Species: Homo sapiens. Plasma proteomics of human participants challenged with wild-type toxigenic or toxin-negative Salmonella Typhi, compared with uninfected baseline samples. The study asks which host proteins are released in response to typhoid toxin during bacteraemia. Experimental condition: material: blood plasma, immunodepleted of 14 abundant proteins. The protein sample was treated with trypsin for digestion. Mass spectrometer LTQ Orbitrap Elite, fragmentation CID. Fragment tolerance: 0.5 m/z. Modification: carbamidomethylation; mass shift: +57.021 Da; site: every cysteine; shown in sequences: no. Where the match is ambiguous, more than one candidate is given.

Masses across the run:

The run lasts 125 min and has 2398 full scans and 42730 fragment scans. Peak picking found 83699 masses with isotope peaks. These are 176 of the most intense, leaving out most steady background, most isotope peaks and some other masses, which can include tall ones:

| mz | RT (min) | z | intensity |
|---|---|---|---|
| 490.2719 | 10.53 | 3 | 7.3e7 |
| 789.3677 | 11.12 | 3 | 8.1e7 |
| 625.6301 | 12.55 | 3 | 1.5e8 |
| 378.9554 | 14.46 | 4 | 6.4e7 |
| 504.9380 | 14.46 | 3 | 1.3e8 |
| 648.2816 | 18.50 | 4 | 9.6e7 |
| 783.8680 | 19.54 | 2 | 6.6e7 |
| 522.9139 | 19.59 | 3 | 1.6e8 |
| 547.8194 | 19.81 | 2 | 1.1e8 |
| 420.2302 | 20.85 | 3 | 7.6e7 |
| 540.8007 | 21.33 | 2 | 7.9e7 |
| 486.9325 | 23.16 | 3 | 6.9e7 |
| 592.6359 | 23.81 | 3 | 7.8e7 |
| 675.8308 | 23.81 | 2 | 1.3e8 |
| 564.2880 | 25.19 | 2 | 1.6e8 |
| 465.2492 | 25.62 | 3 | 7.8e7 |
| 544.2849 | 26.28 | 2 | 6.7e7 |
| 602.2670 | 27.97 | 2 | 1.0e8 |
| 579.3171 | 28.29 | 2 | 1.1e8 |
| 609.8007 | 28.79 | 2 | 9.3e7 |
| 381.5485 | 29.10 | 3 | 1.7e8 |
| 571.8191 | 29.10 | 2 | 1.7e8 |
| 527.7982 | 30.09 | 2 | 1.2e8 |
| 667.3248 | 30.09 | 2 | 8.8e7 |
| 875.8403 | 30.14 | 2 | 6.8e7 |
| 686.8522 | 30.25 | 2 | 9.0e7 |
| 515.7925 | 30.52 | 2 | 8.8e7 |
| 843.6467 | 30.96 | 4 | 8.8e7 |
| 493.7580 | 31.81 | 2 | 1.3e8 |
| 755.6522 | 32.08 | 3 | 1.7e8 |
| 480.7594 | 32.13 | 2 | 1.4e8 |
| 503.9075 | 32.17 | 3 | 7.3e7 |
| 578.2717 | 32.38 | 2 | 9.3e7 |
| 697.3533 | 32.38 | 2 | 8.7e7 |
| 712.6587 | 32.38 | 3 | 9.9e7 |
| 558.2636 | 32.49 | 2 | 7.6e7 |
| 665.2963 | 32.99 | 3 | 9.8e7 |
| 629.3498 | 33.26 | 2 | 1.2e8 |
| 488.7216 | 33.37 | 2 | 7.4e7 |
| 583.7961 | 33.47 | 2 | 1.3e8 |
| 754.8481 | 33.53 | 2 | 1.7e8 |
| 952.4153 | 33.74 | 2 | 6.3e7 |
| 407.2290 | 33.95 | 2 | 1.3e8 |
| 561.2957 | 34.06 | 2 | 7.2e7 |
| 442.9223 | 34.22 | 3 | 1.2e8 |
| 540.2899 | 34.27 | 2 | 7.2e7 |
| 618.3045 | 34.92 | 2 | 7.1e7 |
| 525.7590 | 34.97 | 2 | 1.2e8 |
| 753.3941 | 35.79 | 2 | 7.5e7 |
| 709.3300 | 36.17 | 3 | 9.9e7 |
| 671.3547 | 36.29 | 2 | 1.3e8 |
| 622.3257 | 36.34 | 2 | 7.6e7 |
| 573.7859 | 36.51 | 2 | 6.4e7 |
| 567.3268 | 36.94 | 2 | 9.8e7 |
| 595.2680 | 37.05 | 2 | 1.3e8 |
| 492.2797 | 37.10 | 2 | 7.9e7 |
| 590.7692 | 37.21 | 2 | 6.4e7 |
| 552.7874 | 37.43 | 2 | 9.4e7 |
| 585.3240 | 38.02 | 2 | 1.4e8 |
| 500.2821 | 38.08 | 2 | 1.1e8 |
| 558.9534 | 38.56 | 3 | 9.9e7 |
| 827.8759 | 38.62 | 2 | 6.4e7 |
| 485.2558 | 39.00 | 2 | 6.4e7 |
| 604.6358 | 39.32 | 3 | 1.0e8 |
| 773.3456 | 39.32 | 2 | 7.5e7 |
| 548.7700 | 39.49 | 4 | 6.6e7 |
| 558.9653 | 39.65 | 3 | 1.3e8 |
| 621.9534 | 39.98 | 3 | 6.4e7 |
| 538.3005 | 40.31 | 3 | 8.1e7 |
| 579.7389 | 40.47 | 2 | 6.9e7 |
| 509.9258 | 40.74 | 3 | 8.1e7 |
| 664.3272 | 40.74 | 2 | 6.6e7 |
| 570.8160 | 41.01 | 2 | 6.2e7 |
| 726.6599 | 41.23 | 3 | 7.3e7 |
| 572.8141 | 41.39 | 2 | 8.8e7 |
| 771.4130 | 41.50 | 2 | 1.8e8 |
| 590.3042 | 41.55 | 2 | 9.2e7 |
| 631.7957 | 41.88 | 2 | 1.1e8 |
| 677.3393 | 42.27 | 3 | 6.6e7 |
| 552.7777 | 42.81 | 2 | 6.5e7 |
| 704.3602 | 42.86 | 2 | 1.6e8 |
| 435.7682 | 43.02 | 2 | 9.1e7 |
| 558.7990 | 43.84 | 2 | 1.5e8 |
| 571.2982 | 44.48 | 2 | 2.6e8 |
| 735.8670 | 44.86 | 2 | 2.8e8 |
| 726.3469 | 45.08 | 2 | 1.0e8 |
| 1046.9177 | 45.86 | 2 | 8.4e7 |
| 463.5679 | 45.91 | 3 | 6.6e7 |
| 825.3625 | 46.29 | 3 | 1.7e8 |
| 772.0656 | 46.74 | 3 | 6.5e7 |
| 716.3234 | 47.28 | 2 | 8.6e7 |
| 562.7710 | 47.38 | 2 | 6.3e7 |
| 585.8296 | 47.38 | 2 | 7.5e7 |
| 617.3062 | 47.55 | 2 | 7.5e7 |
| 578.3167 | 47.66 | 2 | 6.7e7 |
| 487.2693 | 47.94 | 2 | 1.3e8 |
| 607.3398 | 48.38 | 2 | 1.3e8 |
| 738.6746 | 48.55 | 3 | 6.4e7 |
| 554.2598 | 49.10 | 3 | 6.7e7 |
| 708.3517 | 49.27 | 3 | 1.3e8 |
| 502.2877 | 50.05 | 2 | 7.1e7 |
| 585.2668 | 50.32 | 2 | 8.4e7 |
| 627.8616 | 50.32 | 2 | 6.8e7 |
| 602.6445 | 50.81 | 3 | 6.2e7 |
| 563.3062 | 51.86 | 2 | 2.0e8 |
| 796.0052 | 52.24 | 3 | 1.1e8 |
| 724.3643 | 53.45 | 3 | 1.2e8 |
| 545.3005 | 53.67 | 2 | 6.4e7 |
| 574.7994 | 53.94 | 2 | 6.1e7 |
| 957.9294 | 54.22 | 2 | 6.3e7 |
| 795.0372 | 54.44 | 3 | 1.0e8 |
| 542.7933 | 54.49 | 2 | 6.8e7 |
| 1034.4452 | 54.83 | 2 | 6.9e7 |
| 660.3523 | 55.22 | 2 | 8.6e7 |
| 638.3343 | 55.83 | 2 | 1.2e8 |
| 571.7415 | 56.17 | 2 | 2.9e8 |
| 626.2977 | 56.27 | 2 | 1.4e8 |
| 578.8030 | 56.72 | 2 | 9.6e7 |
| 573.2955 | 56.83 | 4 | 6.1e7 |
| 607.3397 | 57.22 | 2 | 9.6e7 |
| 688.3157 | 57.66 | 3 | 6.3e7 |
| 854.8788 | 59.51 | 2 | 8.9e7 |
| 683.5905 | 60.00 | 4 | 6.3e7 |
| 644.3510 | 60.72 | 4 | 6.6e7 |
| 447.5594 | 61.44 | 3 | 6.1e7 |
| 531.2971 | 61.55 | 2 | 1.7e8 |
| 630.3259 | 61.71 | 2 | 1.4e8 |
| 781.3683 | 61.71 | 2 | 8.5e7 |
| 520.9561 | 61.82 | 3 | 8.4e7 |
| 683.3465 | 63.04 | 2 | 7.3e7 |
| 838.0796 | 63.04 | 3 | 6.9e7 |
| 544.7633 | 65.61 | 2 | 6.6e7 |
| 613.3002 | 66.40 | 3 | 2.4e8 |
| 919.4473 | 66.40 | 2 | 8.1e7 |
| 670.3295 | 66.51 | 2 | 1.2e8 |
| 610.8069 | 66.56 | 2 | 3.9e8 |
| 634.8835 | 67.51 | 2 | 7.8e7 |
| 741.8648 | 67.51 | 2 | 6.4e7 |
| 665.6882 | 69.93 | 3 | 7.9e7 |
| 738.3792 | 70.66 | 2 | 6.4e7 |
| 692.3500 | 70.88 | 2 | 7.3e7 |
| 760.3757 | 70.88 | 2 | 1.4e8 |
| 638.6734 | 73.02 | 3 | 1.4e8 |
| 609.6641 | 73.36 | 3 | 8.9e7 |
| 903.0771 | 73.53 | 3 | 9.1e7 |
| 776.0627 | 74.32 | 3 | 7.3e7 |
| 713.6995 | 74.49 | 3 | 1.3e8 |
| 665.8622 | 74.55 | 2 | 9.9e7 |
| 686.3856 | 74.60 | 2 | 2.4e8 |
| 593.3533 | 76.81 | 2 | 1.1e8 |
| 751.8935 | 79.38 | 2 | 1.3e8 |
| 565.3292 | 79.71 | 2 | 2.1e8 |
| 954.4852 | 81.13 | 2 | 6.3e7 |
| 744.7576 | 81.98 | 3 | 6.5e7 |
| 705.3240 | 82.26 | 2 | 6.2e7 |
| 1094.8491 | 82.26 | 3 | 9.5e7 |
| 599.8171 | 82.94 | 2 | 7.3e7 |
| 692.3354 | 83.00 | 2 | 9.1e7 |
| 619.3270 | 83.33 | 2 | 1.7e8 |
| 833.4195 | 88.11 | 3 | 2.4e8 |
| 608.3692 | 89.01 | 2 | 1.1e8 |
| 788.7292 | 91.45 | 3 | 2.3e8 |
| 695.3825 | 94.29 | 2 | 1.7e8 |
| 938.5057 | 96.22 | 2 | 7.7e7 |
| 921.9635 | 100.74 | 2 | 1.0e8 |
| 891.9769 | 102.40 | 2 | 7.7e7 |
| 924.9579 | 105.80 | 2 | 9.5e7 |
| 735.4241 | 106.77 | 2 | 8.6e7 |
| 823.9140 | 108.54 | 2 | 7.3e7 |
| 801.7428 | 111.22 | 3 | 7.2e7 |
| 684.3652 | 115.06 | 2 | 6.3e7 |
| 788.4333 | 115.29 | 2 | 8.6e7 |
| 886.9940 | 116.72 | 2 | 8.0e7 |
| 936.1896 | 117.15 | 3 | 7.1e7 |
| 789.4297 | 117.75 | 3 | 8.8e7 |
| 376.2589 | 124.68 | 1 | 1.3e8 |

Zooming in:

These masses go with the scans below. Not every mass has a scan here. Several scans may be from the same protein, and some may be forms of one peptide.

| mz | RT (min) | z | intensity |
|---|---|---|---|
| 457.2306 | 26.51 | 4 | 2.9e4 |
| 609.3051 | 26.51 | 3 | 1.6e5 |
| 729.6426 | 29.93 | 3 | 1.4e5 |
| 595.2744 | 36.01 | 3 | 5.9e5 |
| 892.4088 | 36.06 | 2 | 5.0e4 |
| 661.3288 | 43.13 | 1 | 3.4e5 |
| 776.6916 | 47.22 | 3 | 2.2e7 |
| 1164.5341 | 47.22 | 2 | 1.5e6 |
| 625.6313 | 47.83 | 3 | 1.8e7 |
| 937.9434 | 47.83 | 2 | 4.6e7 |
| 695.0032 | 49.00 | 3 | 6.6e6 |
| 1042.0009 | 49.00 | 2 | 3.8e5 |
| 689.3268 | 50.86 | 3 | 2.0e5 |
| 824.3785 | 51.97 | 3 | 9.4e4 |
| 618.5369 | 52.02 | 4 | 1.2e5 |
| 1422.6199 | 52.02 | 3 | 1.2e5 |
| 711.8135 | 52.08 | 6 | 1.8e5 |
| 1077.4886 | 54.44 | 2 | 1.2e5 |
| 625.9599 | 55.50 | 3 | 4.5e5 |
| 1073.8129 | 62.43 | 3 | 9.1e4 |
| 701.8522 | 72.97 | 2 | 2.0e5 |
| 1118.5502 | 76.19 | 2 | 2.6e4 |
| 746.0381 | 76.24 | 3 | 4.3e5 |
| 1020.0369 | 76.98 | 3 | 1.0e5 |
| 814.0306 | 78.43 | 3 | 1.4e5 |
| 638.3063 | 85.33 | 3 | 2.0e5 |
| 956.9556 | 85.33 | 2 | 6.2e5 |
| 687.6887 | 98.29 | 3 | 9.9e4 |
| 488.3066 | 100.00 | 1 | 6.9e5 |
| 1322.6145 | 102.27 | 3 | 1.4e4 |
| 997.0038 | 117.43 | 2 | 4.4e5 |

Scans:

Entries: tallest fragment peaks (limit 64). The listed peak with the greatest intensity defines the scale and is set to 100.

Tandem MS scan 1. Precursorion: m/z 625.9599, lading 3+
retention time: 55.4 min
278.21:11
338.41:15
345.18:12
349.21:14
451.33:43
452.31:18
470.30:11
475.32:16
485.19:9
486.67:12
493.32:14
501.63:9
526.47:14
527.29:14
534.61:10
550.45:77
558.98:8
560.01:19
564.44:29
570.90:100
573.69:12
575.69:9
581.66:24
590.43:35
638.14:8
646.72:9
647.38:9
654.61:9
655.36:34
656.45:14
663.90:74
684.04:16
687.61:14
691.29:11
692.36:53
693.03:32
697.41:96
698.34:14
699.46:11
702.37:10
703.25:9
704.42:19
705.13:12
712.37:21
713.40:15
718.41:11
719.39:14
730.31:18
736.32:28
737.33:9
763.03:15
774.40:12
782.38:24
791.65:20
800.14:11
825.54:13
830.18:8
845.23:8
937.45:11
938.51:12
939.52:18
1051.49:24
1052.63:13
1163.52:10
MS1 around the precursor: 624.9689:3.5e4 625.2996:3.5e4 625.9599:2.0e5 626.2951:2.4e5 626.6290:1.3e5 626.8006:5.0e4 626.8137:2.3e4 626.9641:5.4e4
Sequence: YNSQN[Deamidated]QSNNQFVLYR
Confidence: low, 50%
Competing matches: YNSQNQ[Deamidated]SNNQFVLYR (low, 45%)
Positional isomers that this scan does not fully resolve.
From: Kininogen-1 (KNG1, P01042)
Annotated peaks (top candidate): 570.90: y9^2+, 697.41: y5, 550.45: y4, 663.90: b11^2+, 692.36: y11^2+, 451.33: y3, 590.43: b10^2+, 736.32: b6, 1051.49: b9, 939.52: y7, 452.31: y3 isotope, 493.32: b4, 698.34: y5 isotope, 526.47: b9^2+, 349.21: y5^2+, 1052.63: b9 isotope, 825.54: y6, 470.30: y7^2+, 937.45: b8, 800.14: y13^2+, 278.21: b2, 737.33: b6 isotope

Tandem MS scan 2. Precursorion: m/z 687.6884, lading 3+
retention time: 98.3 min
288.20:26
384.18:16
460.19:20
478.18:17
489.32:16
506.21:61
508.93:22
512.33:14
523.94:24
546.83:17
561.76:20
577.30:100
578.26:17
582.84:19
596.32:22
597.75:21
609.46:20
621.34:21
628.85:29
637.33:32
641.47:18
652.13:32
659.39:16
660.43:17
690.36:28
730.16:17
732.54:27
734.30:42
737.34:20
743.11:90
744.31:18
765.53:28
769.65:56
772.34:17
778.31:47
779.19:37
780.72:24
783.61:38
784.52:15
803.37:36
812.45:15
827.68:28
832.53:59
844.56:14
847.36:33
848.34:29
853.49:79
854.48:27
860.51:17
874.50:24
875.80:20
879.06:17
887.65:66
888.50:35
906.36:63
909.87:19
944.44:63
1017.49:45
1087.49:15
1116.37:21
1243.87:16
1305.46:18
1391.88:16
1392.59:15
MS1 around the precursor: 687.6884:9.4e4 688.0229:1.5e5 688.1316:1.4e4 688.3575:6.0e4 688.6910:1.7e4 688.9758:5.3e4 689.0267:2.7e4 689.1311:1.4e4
Sequence: NKPGVYTDVAYYLAW[Dioxidation]IR
Confidence: high, 90%
From: Coagulation factor XII (F12, P00748)
Annotated peaks: 577.30: y4, 743.11: b13^2+, 853.49: y6, 887.65: b15^2+, 944.44: b16^2+, 506.21: y3, 778.31: b14^2+, 783.61: y12^2+, 690.36: y5, 854.48: y6 isotope, 288.20: y2, 508.93: y7^2+, 909.87: y15^2+, 478.18: b5-18, 578.26: y4 isotope, 659.39: b6, 489.32: y3-17, 1087.49: y8

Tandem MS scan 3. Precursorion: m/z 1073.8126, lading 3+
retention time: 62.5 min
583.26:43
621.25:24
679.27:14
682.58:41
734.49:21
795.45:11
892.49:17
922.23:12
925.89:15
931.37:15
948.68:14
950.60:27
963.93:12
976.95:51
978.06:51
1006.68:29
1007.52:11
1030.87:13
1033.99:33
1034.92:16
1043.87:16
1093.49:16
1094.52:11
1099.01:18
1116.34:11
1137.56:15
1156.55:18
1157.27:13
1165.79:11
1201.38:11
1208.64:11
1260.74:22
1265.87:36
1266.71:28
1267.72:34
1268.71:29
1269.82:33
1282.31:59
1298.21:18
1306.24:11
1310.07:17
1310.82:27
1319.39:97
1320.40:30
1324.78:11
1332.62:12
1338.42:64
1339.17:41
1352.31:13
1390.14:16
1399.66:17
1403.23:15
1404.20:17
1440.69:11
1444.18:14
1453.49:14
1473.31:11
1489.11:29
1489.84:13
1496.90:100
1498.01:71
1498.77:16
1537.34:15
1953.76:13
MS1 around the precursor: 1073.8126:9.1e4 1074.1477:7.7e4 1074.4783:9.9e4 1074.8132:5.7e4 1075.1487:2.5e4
Sequence: VQSTELCAGHLAGGTD[Dehydrated]SCQGDSGGPLVCFEK
Confidence: low, 40%
Competing matches: VQSTELCAGHLAGGT[Dehydrated]DSCQGDSGGPLVCFEK (very low, 25%); VQSTELCAGHLAGGTDS[Dehydrated]CQGDSGGPLVCFEK (very low, 20%)
Positional isomers that this scan does not fully resolve.
From: Plasminogen (PLG, P00747)
Annotated peaks (top candidate): 1496.90: y29^2+, 1319.39: b27^2+, 1338.42: y26^2+, 978.06: b19^2+, 976.95: y19^2+, 583.26: y4, 682.58: y5, 1265.87: y12, 1267.72: b12, 1269.82: b26^2+, 1268.71: b12 isotope, 1006.68: y9, 1266.71: y12 isotope, 1260.74: b26-18^2+, 892.49: y7, 1093.49: y10, 1137.56: y22^2+, 1537.34: b30^2+, 948.68: y18^2+, 1453.49: y28^2+, 1157.27: y23-18^2+, 795.45: y6, 1094.52: y10 isotope, 1324.78: b13, 1208.64: y11, 1007.52: y9 isotope

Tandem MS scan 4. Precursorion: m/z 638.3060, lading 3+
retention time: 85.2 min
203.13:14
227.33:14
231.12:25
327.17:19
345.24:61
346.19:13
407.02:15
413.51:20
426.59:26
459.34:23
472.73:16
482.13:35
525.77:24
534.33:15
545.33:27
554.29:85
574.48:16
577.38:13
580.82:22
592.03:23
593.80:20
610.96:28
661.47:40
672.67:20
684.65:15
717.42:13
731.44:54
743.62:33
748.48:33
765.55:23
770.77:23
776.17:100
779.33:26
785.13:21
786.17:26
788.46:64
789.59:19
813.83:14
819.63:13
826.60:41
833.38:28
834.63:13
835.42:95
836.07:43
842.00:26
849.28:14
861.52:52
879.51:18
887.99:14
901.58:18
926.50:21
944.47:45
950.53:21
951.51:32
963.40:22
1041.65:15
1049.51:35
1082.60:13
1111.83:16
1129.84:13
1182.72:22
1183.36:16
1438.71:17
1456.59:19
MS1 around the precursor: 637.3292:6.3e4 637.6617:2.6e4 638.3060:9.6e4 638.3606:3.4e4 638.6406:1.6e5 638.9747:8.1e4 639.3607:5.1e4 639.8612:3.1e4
Sequence: TEEVECLTYGWSLTPK
Confidence: very high, 99%
From: Coagulation factor XIII B chain (F13B, P05160)
Annotated peaks: 776.17: b13-18^2+, 835.42: b14^2+, 554.29: b9-18^2+, 788.46: y7, 345.24: y3, 731.44: y6, 861.52: b7, 944.47: b8-18, 826.60: b14-18^2+, 482.13: b8^2+, 748.48: b6, 951.51: y8, 545.33: y5, 842.00: y14^2+, 231.12: b2, 592.03: b10^2+, 459.34: b4, 785.13: b13^2+, 789.59: y7 isotope, 327.17: y3-18, 574.48: y10-18^2+, 472.73: b8-18^2+, 203.13: a2

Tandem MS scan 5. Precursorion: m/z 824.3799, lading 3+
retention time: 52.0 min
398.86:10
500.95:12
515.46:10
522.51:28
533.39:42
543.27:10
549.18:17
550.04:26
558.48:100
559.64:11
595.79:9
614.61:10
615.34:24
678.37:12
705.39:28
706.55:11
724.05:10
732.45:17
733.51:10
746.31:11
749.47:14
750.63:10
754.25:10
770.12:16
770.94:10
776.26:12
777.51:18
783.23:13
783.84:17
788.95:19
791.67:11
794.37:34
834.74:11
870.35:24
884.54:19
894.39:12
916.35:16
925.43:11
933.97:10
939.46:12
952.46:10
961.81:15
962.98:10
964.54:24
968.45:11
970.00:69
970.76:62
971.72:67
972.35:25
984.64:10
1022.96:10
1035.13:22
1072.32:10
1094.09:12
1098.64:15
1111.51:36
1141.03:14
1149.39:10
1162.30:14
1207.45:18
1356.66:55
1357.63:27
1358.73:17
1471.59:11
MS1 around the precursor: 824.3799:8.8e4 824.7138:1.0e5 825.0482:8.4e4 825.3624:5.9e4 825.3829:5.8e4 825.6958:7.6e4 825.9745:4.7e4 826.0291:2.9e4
Sequence: RQRPEVFSDNMFCVGDETQR
Confidence: very high, 99%
From: Complement C1r subcomponent-like protein (C1RL, Q9NZP8)
Annotated peaks: 558.48: b9^2+, 970.00: b16^2+, 1356.66: y11, 533.39: y4, 1111.51: y9, 705.39: y6, 1357.63: y11 isotope, 615.34: b10^2+, 964.54: y8, 1098.64: b9-17, 749.47: b6-17, 500.95: b8^2+, 1094.09: y18^2+, 834.74: b13^2+, 1471.59: y12, 706.55: y6 isotope

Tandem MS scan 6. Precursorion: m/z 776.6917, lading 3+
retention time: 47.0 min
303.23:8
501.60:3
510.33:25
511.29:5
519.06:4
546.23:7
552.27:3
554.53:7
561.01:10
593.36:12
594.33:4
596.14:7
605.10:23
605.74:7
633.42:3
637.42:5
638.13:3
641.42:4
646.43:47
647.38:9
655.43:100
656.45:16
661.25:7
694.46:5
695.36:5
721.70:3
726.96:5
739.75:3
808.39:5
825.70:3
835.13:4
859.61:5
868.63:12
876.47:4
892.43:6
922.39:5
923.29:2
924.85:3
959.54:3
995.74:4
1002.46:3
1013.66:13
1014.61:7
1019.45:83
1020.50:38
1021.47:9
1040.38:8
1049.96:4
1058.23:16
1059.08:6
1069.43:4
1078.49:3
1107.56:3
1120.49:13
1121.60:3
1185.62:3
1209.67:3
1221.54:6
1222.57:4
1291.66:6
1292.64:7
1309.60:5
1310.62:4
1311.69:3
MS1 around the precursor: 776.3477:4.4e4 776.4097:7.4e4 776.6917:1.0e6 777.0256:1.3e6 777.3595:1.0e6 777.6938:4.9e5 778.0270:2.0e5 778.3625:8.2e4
Sequence: GRPGPQPWCATTPNFDQDQR
Confidence: very high, 99%
From: Coagulation factor XII (F12, P00748)
Annotated peaks: 655.43: b12^2+, 1019.45: y8, 646.43: b12-18^2+, 1020.50: y8 isotope, 510.33: y8^2+, 605.10: b11^2+, 1058.23: y18^2+, 1120.49: y9, 1013.66: b18^2+, 868.63: y14^2+, 593.36: b6, 561.01: y9^2+, 303.23: y2, 661.25: y5, 546.23: y4, 1221.54: y10, 1309.60: b12, 922.39: y7, 808.39: y6, 726.96: y12^2+, 1222.57: y10 isotope, 1310.62: b12 isotope, 876.47: b8, 594.33: b6 isotope, 1107.56: b10, 1121.60: y9 isotope, 1002.46: y8-17, 923.29: y7 isotope

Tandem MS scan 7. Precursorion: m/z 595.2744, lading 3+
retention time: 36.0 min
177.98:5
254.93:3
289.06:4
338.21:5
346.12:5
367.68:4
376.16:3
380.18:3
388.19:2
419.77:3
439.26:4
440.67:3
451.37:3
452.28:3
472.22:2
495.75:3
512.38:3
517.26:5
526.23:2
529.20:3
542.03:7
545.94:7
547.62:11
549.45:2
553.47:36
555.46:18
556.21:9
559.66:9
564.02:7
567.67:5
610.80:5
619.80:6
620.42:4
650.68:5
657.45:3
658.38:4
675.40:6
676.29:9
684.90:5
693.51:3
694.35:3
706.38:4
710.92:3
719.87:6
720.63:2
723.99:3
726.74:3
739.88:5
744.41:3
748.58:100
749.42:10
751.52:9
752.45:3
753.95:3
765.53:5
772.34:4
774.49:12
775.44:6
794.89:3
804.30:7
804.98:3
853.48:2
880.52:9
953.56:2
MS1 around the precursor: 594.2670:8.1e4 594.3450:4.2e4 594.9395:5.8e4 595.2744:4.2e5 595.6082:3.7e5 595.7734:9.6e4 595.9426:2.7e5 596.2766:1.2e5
Sequence: CQGSLETQEYHLYR
Confidence: very high, 99%
From: Leukocyte immunoglobulin-like receptor subfamily A member 3 (LILRA3, Q8N6C8)
Annotated peaks: 748.58: y12^2+, 555.46: y8^2+, 676.29: y10^2+, 751.52: y5, 880.52: y6, 675.40: b6, 346.12: b3, 289.06: b2, 752.45: y5 isotope, 451.37: y3

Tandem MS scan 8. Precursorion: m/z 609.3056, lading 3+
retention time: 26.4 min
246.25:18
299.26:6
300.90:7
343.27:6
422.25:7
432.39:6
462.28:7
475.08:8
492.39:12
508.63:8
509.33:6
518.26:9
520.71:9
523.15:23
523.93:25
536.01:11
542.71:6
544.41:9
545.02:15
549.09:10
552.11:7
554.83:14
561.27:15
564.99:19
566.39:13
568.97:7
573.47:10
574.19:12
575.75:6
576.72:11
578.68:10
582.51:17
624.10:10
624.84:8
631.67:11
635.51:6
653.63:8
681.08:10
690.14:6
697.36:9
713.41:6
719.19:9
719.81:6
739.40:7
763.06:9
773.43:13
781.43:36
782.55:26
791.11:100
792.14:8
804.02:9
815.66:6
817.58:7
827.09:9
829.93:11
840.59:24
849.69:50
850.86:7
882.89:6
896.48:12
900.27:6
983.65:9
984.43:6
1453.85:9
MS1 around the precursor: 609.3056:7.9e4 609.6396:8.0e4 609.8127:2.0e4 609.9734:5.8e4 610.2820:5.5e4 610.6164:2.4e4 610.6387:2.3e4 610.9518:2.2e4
Sequence: KCTKPDLSN[Deamidated]GYISDVK
Confidence: very high, 98%
From: Coagulation factor XIII B chain (F13B, P05160)
Annotated peaks: 791.11: b14^2+, 849.69: y15^2+, 781.43: y7, 840.59: b15^2+ or y15-18^2+, 523.15: b9^2+, 246.25: y2, 561.27: y5, 492.39: y9^2+, 896.48: y8, 549.09: y10^2+, 681.08: b12-18^2+, 983.65: y9, 518.26: b4, 719.19: y13^2+, 544.41: y5-17, 552.11: b10^2+, 422.25: b7^2+, 343.27: y3-18, 690.14: b12^2+, 542.71: b10-18^2+, 713.41: b6-17

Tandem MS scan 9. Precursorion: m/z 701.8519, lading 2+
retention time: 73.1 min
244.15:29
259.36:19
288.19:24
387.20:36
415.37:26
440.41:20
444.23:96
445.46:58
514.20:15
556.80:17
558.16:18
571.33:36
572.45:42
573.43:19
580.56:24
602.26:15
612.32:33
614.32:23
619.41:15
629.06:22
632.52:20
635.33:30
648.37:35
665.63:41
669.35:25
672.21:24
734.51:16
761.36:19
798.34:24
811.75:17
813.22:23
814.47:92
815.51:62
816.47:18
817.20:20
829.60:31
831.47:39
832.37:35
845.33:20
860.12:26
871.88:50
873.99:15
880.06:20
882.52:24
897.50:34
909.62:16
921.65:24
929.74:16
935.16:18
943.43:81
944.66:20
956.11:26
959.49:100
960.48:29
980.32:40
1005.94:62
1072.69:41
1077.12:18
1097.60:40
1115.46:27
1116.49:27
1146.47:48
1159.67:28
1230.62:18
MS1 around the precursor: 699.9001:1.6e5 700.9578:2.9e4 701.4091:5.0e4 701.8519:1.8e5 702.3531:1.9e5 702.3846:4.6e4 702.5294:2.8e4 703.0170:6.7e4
Sequence: GWSEEELQGVLR
Confidence: very high, 99%
From: Dipeptidase 2 (DPEP2, Q9H4A9)
Annotated peaks: 959.49: b8, 444.23: y4, 814.47: y7, 943.43: y8, 815.51: y7 isotope, 572.45: y5, 1072.69: y9, 1097.60: b10-18, 831.47: b7, 387.20: y3, 244.15: b2, 960.48: b8 isotope, 1159.67: y10, 1115.46: b10, 580.56: y10^2+, 288.19: y2, 573.43: y5 isotope

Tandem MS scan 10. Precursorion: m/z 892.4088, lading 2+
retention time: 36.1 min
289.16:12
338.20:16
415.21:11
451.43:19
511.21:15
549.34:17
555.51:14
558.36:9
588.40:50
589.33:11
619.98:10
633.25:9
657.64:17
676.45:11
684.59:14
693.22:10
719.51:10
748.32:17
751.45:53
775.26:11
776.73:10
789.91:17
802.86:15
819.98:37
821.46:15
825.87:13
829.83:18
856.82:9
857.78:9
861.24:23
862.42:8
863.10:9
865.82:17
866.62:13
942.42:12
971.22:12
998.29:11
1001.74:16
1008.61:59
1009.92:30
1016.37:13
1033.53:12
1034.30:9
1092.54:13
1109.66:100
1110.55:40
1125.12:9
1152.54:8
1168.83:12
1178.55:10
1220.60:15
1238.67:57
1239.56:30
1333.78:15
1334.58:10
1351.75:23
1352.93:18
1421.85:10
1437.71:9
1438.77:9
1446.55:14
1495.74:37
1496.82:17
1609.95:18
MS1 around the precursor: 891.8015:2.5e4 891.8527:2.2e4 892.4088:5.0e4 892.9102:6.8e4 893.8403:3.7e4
Same neutral mass as scan 7, in a different charge state and at about the same time. The peaks in common include scan 7's b2, y3, y5, y8^2+ and y10^2+.
Sequence: CQGSLETQEYHLYR
Confidence: very high, 99%
From: Leukocyte immunoglobulin-like receptor subfamily A member 3 (LILRA3, Q8N6C8)
Annotated peaks: 1109.66: y8, 1008.61: y7, 1238.67: y9, 751.45: y5, 588.40: y4, 1110.55: y8 isotope, 1495.74: y12, 1239.56: y9 isotope, 1351.75: y10, 451.43: y3, 1352.93: y10 isotope, 1496.82: y12 isotope, 338.20: y2, 1333.78: y10-18, 555.51: y8^2+, 289.16: b2, 1033.53: b9, 589.33: y4 isotope, 676.45: y10^2+, 415.21: b4-18, 619.98: y9^2+, 1334.58: y10-18 isotope, 1178.55: b10-18, 1438.77: y11

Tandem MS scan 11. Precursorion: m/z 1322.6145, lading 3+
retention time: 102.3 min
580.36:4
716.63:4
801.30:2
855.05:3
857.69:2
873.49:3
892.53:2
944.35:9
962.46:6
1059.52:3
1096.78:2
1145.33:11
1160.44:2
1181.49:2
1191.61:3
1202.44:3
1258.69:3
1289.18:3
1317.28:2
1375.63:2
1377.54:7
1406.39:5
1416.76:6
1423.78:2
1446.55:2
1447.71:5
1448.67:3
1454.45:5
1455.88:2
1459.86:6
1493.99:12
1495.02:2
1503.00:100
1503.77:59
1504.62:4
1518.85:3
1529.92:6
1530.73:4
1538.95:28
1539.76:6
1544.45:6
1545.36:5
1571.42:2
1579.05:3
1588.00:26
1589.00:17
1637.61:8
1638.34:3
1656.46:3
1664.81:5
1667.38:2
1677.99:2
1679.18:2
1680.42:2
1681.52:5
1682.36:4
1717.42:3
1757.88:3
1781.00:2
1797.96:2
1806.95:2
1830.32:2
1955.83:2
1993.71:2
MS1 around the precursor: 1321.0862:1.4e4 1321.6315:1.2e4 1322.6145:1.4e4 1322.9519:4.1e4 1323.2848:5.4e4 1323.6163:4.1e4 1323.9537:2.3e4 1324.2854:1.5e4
Sequence: CSGTEASVVAPPPVVLLPDVETPSEEDCMFGN[Deamidated]GKGYR
Confidence: moderate, 75%
Competing matches: none of these (very low, 25%)
From: Plasminogen (PLG, P00747), if the peptide is right
Annotated peaks: 1503.00: y27^2+, 1588.00: y29^2+, 1493.99: y27-18^2+, 1145.33: y20^2+, 944.35: b10-18, 1637.61: y30^2+, 962.46: b10, 1459.86: b28-18^2+, 1454.45: y26^2+, 580.36: y5, 873.49: b9-18, 1096.78: y19^2+, 1679.18: b17 isotope, 1781.00: y33^2+, 1677.99: b17

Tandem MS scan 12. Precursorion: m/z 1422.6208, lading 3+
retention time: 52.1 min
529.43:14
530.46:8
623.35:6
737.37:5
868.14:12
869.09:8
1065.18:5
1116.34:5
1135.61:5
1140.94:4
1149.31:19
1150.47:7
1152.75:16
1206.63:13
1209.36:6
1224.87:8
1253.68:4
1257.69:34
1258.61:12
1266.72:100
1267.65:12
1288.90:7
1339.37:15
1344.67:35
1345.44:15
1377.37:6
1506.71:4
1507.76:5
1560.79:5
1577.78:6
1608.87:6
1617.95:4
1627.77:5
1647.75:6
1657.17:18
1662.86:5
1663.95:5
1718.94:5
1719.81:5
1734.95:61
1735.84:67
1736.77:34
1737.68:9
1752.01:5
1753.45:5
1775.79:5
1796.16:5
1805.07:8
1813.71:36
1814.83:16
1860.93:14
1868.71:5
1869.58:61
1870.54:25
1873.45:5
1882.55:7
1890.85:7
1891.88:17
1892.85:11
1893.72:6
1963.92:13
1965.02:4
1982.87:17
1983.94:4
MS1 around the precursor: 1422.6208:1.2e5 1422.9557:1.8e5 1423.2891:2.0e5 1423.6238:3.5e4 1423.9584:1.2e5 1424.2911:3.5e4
Sequence: FSPATHPSEGLEENYCRNPDNDPQGPWCYTTDPEKR picked at isotope +1
Confidence: very low, 30%
Competing matches: FSPATHPSEGLEEN[Deamidated]YCRNPDNDPQGPWCYTTDPEKR (very low, 10%); FSPATHPSEGLEENYCRN[Deamidated]PDNDPQGPWCYTTDPEKR (very low, 10%); none of these (low, 50%)
From: Plasminogen (PLG, P00747), if the peptide is right
Annotated peaks (top candidate): 1735.84: y14 isotope, 1734.95: y14, 1344.67: y34^3+, 1152.75: y9-17, 529.43: y4, 1963.92: y16, 868.14: y14^2+, 623.35: b6-18, 1627.77: y26^2+, 1752.01: b30-18^2+, 1253.68: b12, 1965.02: y16 isotope, 1506.71: y24^2+

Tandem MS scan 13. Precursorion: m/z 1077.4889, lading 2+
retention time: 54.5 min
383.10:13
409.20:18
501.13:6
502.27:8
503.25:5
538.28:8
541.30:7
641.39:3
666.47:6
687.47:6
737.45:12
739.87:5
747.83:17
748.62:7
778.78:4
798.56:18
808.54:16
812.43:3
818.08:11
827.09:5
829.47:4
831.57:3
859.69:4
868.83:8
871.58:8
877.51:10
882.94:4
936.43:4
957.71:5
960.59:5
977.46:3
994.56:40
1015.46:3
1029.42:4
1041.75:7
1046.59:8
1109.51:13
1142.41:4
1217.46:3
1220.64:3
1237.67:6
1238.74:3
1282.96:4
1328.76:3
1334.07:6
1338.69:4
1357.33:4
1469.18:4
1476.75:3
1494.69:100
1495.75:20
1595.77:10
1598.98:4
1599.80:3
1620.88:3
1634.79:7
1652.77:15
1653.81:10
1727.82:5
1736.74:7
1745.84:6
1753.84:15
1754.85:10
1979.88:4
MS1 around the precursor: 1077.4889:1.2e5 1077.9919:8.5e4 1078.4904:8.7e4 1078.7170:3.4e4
Sequence: [Formyl]-ATTVTGTPCQDWAAQEPHR
Confidence: low, 60%
Competing matches: AT[Formyl]TVTGTPCQDWAAQEPHR (very low, 15%); ATT[Formyl]VTGTPCQDWAAQEPHR (very low, 10%)
Positional isomers that this scan does not fully resolve.
From: Plasminogen (PLG, P00747)
Annotated peaks (top candidate): 1494.69: y12, 994.56: y8, 1495.75: y12 isotope, 409.20: y3, 798.56: y13^2+, 747.83: y12^2+, 808.54: y7, 1652.77: y14, 1753.84: y15, 1109.51: y9, 383.10: b4-18, 737.45: y6, 818.08: y14-18^2+, 1754.85: y15 isotope, 1595.77: y13, 1653.81: y14 isotope, 877.51: y15^2+, 538.28: y4, 502.27: b5, 541.30: b6-18, 1736.74: y15-17, 1634.79: y14-18, 1745.84: b16, 1237.67: y10, 666.47: y5, 1727.82: b16-18, 827.09: y14^2+, 1979.88: b18, 1238.74: y10 isotope, 1220.64: y10-17, 1476.75: y12-18

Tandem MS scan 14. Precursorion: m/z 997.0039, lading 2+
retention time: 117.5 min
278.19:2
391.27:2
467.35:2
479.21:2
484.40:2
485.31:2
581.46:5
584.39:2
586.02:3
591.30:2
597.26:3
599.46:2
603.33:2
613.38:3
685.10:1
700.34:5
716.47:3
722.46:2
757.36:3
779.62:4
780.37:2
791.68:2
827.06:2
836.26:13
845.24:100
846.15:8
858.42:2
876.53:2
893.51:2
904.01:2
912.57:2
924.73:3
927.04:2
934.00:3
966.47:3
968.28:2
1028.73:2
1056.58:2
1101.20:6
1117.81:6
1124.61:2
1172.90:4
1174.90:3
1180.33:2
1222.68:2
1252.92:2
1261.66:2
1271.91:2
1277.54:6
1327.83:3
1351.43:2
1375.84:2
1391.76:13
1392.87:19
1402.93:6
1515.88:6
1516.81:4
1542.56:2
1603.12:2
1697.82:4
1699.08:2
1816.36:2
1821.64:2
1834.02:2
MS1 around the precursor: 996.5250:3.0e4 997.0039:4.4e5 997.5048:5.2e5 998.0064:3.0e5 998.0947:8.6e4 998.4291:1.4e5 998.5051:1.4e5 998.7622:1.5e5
Sequence: [Formyl]-IYPTVNCQPLGMISLMK
Confidence: high, 85%
Competing matches: none of these (very low, 15%)
From: Kininogen-1 (KNG1, P01042)
Annotated peaks: 845.24: y15^2+, 836.26: y15-18^2+, 1391.76: y12, 1117.81: y10, 1402.93: b12, 1515.88: b13, 1697.82: b15-18, 1516.81: b13 isotope, 779.62: y7, 716.47: b6, 391.27: y3, 722.46: y6, 485.31: b4-18, 591.30: y5, 1603.12: b14

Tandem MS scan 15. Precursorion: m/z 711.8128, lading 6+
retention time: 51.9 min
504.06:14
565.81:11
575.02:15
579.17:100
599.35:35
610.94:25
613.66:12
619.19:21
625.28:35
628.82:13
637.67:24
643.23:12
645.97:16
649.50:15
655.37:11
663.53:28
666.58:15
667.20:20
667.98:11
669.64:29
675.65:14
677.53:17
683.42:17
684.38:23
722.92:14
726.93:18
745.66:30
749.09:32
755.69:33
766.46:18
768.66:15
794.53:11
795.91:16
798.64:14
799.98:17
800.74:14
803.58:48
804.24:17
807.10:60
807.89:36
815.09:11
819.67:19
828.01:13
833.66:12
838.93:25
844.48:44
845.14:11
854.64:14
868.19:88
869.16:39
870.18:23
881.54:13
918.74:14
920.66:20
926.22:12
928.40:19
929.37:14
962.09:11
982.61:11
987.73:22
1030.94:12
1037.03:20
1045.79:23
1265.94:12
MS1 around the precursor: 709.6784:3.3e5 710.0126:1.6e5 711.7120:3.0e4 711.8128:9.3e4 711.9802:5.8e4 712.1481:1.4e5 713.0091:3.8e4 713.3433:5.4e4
Sequence: FSPATHPSEGLEENYCRNPDNDPQGPWCYTTDPEKR picked at isotope +1
Confidence: moderate, 65%
Competing matches: none of these (very low, 35%)
From: Plasminogen (PLG, P00747), if the peptide is right
Annotated peaks: 868.19: y14^2+, 844.48: b22^3+, 755.69: y12^2+, 749.09: b14^2+, 745.66: y6, 1045.79: b18^2+, 1265.94: b22^2+, 982.61: y16^2+

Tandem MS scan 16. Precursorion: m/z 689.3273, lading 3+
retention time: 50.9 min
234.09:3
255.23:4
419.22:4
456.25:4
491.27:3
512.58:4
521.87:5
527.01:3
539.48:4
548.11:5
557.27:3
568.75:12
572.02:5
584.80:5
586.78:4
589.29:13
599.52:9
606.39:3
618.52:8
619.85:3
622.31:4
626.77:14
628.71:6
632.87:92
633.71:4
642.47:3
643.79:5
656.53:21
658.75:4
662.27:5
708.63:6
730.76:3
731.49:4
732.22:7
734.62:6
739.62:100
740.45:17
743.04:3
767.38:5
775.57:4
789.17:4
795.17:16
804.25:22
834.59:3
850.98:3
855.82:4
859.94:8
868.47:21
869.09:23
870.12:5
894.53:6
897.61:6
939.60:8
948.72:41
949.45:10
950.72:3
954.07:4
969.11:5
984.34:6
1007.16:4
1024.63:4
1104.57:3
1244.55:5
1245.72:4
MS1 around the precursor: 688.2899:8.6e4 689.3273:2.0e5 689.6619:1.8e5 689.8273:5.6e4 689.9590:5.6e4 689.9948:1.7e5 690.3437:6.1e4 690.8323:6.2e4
Sequence: VACEEPPFIEN[Ammonia-loss]GAANLHSK
Confidence: low, 40%
Competing matches: VACEEPPFIENGAAN[Ammonia-loss]LHSK (very low, 30%); none of these (very low, 30%)
Positional isomers that this scan does not fully resolve.
From: Coagulation factor XIII B chain (F13B, P05160), if the peptide is right
Annotated peaks (top candidate): 739.62: y14^2+, 632.87: y17^3+, 948.72: y17^2+, 804.25: y15^2+, 868.47: y16^2+, 656.53: y18^3+, 795.17: y15-18^2+, 589.29: b5, 568.75: y11^2+, 894.53: y9, 586.78: b10^2+, 512.58: y10^2+, 642.47: y12^2+, 234.09: y2

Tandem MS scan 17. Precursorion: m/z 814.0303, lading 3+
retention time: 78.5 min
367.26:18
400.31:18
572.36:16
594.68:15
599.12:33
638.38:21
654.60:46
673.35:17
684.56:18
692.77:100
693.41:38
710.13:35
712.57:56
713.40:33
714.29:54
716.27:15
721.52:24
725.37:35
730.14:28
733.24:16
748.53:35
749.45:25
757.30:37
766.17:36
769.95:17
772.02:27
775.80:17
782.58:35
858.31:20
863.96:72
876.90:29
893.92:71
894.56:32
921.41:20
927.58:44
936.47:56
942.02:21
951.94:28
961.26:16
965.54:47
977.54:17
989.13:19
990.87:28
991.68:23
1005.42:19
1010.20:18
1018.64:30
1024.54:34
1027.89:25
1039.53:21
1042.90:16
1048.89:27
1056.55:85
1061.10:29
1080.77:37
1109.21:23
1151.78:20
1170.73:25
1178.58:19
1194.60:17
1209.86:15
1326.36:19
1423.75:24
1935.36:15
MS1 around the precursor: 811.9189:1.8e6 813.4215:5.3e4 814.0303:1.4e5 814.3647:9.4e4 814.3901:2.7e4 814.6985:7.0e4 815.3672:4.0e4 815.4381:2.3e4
Sequence: WSSPPVCLEPCTVNVDYM[Oxidation]NR
Confidence: high, 90%
From: Coagulation factor XIII B chain (F13B, P05160)
Annotated peaks: 692.77: y11^2+, 1056.55: b9, 863.96: b15^2+, 893.92: y14^2+, 714.29: y5, 654.60: b6, 927.58: y7 or b8, 757.30: y12^2+ or b13^2+, 748.53: b13-18^2+ or y12-18^2+, 599.12: y4, 921.41: b16^2+

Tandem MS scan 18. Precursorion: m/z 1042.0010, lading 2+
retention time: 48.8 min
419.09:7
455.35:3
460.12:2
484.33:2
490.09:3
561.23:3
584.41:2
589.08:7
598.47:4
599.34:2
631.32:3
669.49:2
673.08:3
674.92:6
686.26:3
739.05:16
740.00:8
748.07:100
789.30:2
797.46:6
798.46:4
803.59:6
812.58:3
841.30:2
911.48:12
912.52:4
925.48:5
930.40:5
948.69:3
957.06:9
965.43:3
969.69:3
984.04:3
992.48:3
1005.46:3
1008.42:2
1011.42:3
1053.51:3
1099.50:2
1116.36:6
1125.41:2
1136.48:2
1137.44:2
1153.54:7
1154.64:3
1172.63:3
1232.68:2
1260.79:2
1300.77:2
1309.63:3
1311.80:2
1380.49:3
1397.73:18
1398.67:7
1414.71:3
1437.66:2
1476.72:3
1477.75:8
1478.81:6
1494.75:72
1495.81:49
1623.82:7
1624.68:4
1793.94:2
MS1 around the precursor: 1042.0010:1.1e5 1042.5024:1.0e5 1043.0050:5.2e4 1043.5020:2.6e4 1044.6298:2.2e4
Sequence: VACEEPPFIENGAANLHSK
Confidence: very high, 99%
From: Coagulation factor XIII B chain (F13B, P05160)
Annotated peaks: 748.07: y14^2+, 1494.75: y14, 1495.81: y14 isotope, 1397.73: y13, 739.05: y14-18^2+, 911.48: y9, 957.06: y17^2+, 1477.75: y14-17, 1153.54: y11, 1398.67: y13 isotope, 1623.82: y15, 589.08: b5, 797.46: y8, 1478.81: y14-17 isotope, 930.40: b8, 598.47: y5, 1624.68: y15 isotope, 798.46: y8 isotope, 686.26: b6, 1172.63: b10, 1414.71: b13, 992.48: y18^2+, 1476.72: y14-18, 812.58: y15^2+, 561.23: a5, 669.49: y6, 1136.48: y11-17, 484.33: y4, 460.12: b4, 1137.44: y11-17 isotope, 1300.77: y12, 599.34: y5 isotope

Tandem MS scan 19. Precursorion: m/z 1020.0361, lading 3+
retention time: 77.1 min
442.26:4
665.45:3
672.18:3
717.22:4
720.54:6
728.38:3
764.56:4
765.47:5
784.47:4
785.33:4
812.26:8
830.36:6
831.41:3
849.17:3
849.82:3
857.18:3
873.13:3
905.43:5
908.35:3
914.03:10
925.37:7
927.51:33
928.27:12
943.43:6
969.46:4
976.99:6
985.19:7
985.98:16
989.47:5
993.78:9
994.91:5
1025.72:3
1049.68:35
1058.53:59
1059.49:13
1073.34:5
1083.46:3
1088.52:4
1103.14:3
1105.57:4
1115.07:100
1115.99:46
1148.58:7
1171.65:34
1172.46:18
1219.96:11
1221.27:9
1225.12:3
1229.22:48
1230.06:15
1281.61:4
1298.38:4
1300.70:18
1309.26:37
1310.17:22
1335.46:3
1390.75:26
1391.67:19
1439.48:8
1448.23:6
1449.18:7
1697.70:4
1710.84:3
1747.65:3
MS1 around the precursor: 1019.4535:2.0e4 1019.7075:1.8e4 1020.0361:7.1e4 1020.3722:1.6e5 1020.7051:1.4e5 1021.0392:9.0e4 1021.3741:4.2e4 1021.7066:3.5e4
Sequence: YDYCDILECEEECMHCSGENYD[Dehydrated]GK
Confidence: moderate, 70%
Competing matches: YDYCDILECEEECMHCS[Dehydrated]GENYDGK (very low, 10%); YDYCDILECEEECMHCSGE[Dehydrated]NYDGK (very low, 5%); none of these (very low, 15%)
Positional isomers that this scan does not fully resolve.
From: Plasminogen (PLG, P00747)
Annotated peaks (top candidate): 1115.07: y18^2+, 1058.53: y17^2+, 1229.22: y20^2+, 1309.26: y21^2+, 1171.65: y19^2+, 927.51: y22^3+, 1390.75: y22^2+, 1219.96: y20-18^2+, 914.03: y15^2+, 993.78: y16^2+, 1439.48: y12, 812.26: b6-18, 925.37: b7-18, 1148.58: y10, 830.36: b6, 720.54: y12^2+, 943.43: b7, 717.22: b5, 442.26: b3, 1697.70: y14, 831.41: b6 isotope

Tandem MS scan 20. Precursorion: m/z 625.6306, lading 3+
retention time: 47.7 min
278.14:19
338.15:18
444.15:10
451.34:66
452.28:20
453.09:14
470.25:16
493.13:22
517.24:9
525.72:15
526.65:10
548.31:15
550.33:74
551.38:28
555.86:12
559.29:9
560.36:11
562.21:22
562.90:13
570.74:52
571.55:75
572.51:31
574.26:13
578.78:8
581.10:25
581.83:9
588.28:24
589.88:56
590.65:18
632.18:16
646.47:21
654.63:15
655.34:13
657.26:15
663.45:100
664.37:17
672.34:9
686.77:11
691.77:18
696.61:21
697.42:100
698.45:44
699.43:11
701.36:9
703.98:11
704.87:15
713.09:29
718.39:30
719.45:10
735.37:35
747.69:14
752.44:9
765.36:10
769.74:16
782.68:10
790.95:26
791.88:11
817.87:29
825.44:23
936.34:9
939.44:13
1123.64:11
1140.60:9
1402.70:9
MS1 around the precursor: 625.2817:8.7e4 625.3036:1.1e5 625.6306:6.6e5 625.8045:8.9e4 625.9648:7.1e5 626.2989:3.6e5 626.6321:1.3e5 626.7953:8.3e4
Sequence: YNSQNQSNNQFVLYR
Confidence: very high, 99%
From: Kininogen-1 (KNG1, P01042)
Annotated peaks: 697.42: y5, 663.45: b11^2+, 550.33: y4, 451.34: y3, 589.88: b10^2+, 570.74: y9^2+, 698.45: y5 isotope, 735.37: b6, 713.09: b12^2+, 551.38: y4 isotope, 825.44: y6, 493.13: b4, 452.28: y3 isotope, 278.14: b2, 338.15: y2, 691.77: y11^2+, 470.25: y7^2+, 525.72: b9^2+, 939.44: y7, 703.98: b12-18^2+, 936.34: b8, 1140.60: y9

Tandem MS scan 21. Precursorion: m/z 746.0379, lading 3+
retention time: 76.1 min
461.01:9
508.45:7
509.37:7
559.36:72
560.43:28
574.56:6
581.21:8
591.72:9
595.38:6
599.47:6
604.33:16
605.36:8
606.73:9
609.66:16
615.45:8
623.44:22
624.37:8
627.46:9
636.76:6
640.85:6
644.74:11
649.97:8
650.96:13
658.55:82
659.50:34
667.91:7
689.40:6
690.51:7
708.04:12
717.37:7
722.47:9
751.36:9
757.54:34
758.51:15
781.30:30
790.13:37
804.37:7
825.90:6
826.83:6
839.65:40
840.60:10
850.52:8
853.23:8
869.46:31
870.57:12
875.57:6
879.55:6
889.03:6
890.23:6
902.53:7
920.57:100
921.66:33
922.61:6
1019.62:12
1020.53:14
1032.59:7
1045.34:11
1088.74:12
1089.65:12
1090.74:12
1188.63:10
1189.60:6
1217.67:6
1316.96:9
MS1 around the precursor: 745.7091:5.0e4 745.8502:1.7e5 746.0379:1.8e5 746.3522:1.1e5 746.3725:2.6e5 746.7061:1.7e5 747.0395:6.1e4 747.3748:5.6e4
Sequence: KLGQSLDCN[Deamidated]AEVYVVPWEK
Confidence: high, 90%
From: Kininogen-1 (KNG1, P01042)
Annotated peaks: 920.57: y7, 658.55: y5, 559.36: y4, 839.65: b15^2+, 790.13: b14^2+, 757.54: y6, 659.50: y5 isotope, 921.66: y7 isotope, 560.43: y4 isotope, 609.66: b11^2+, 758.51: y6 isotope, 1088.74: b10, 1019.62: y8, 461.01: y7^2+, 627.46: b6, 649.97: b12-18^2+, 509.37: b9^2+, 667.91: y11^2+, 1217.67: b11, 599.47: a6

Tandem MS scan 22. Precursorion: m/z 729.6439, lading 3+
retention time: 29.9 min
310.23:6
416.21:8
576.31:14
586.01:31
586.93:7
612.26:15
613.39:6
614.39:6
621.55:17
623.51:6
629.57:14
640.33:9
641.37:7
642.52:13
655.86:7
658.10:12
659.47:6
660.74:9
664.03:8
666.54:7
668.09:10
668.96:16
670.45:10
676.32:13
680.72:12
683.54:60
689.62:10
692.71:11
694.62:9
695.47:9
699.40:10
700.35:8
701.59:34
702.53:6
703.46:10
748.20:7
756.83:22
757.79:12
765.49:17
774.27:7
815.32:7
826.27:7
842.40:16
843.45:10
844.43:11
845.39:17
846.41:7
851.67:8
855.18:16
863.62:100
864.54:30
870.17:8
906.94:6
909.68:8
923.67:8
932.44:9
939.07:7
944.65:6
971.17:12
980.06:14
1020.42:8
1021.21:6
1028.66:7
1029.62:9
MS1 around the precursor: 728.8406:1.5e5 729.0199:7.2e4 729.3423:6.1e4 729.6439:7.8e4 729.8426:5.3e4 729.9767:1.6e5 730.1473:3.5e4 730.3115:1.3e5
Sequence: EGDCPVQSGKTWQDCEYK
Confidence: very high, 99%
From: Kininogen-1 (KNG1, P01042)
Annotated peaks: 863.62: y14^2+, 701.59: y11^2+, 845.39: a8, 765.49: y12^2+, 842.40: y6, 629.57: y9^2+ or y15^3+, 658.10: b6 or y10^2+, 843.45: y6 isotope, 1029.62: y17^2+, 640.33: b6-18, 310.23: y2

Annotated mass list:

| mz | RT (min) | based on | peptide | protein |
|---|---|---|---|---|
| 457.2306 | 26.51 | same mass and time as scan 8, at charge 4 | KCTKPDLSN[Deamidated]GYISDVK | F13B |
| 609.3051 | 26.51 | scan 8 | KCTKPDLSN[Deamidated]GYISDVK | F13B |
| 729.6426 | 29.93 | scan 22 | EGDCPVQSGKTWQDCEYK | KNG1 |
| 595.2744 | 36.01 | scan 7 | CQGSLETQEYHLYR | LILRA3 |
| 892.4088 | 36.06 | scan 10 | CQGSLETQEYHLYR | LILRA3 |
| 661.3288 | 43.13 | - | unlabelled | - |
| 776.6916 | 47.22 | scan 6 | GRPGPQPWCATTPNFDQDQR | F12 |
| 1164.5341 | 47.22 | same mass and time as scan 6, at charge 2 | GRPGPQPWCATTPNFDQDQR | F12 |
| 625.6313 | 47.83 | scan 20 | YNSQNQSNNQFVLYR | KNG1 |
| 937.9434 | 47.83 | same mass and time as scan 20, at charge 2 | YNSQNQSNNQFVLYR | KNG1 |
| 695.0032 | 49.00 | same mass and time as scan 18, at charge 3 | VACEEPPFIENGAANLHSK | F13B |
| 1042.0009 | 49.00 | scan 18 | VACEEPPFIENGAANLHSK | F13B |
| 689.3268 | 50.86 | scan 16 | VACEEPPFIEN[Ammonia-loss]GAANLHSK (only a guess) | F13B, if the peptide is right |
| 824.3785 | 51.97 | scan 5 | RQRPEVFSDNMFCVGDETQR | C1RL |
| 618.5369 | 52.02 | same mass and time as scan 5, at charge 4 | RQRPEVFSDNMFCVGDETQR | C1RL |
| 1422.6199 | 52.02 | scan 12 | FSPATHPSEGLEENYCRNPDNDPQGPWCYTTDPEKR picked at isotope +1 (only a guess) | PLG, if the peptide is right |
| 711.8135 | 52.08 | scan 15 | FSPATHPSEGLEENYCRNPDNDPQGPWCYTTDPEKR picked at isotope +1 (uncertain) | PLG, if the peptide is right |
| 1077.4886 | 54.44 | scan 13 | [Formyl]-ATTVTGTPCQDWAAQEPHR (site uncertain) | PLG |
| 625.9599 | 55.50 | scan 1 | YNSQN[Deamidated]QSNNQFVLYR (site uncertain) | KNG1 |
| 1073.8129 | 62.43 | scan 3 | VQSTELCAGHLAGGTD[Dehydrated]SCQGDSGGPLVCFEK (site uncertain) | PLG |
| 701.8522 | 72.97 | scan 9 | GWSEEELQGVLR | DPEP2 |
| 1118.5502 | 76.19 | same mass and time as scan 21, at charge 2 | KLGQSLDCN[Deamidated]AEVYVVPWEK | KNG1 |
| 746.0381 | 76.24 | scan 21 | KLGQSLDCN[Deamidated]AEVYVVPWEK | KNG1 |
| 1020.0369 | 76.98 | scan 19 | YDYCDILECEEECMHCSGENYD[Dehydrated]GK (site uncertain) | PLG |
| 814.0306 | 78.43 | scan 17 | WSSPPVCLEPCTVNVDYM[Oxidation]NR | F13B |
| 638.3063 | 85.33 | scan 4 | TEEVECLTYGWSLTPK | F13B |
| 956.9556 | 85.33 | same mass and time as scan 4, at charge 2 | TEEVECLTYGWSLTPK | F13B |
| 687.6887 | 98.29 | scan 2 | NKPGVYTDVAYYLAW[Dioxidation]IR | F12 |
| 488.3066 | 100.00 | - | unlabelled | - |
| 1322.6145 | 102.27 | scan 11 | CSGTEASVVAPPPVVLLPDVETPSEEDCMFGN[Deamidated]GKGYR (uncertain) | PLG, if the peptide is right |
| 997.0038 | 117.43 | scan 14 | [Formyl]-IYPTVNCQPLGMISLMK | KNG1 |

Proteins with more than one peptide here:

- Scans 1, 14, 20, 21 and 22: 4 peptides of Kininogen-1 (KNG1, P01042). These scans cover residues 44-58, 80-97, 344-362 and 364-380 of its 644 residues.
- Scans 2 and 6: 2 peptides of Coagulation factor XII (F12, P00748). These scans cover residues 65-84 and 594-610 of its 615 residues.
- Scans 3, 13 and 19: 3 peptides of Plasminogen (PLG, P00747). These scans cover residues 173-196, 494-512 and 739-769 of its 810 residues. Scans 11, 12 and 15 may belong here too.
- Scans 4, 8, 17 and 18: 4 peptides of Coagulation factor XIII B chain (F13B, P05160). These scans cover residues 90-105, 192-207, 334-352 and 444-463 of its 661 residues. Scan 16 may belong here too.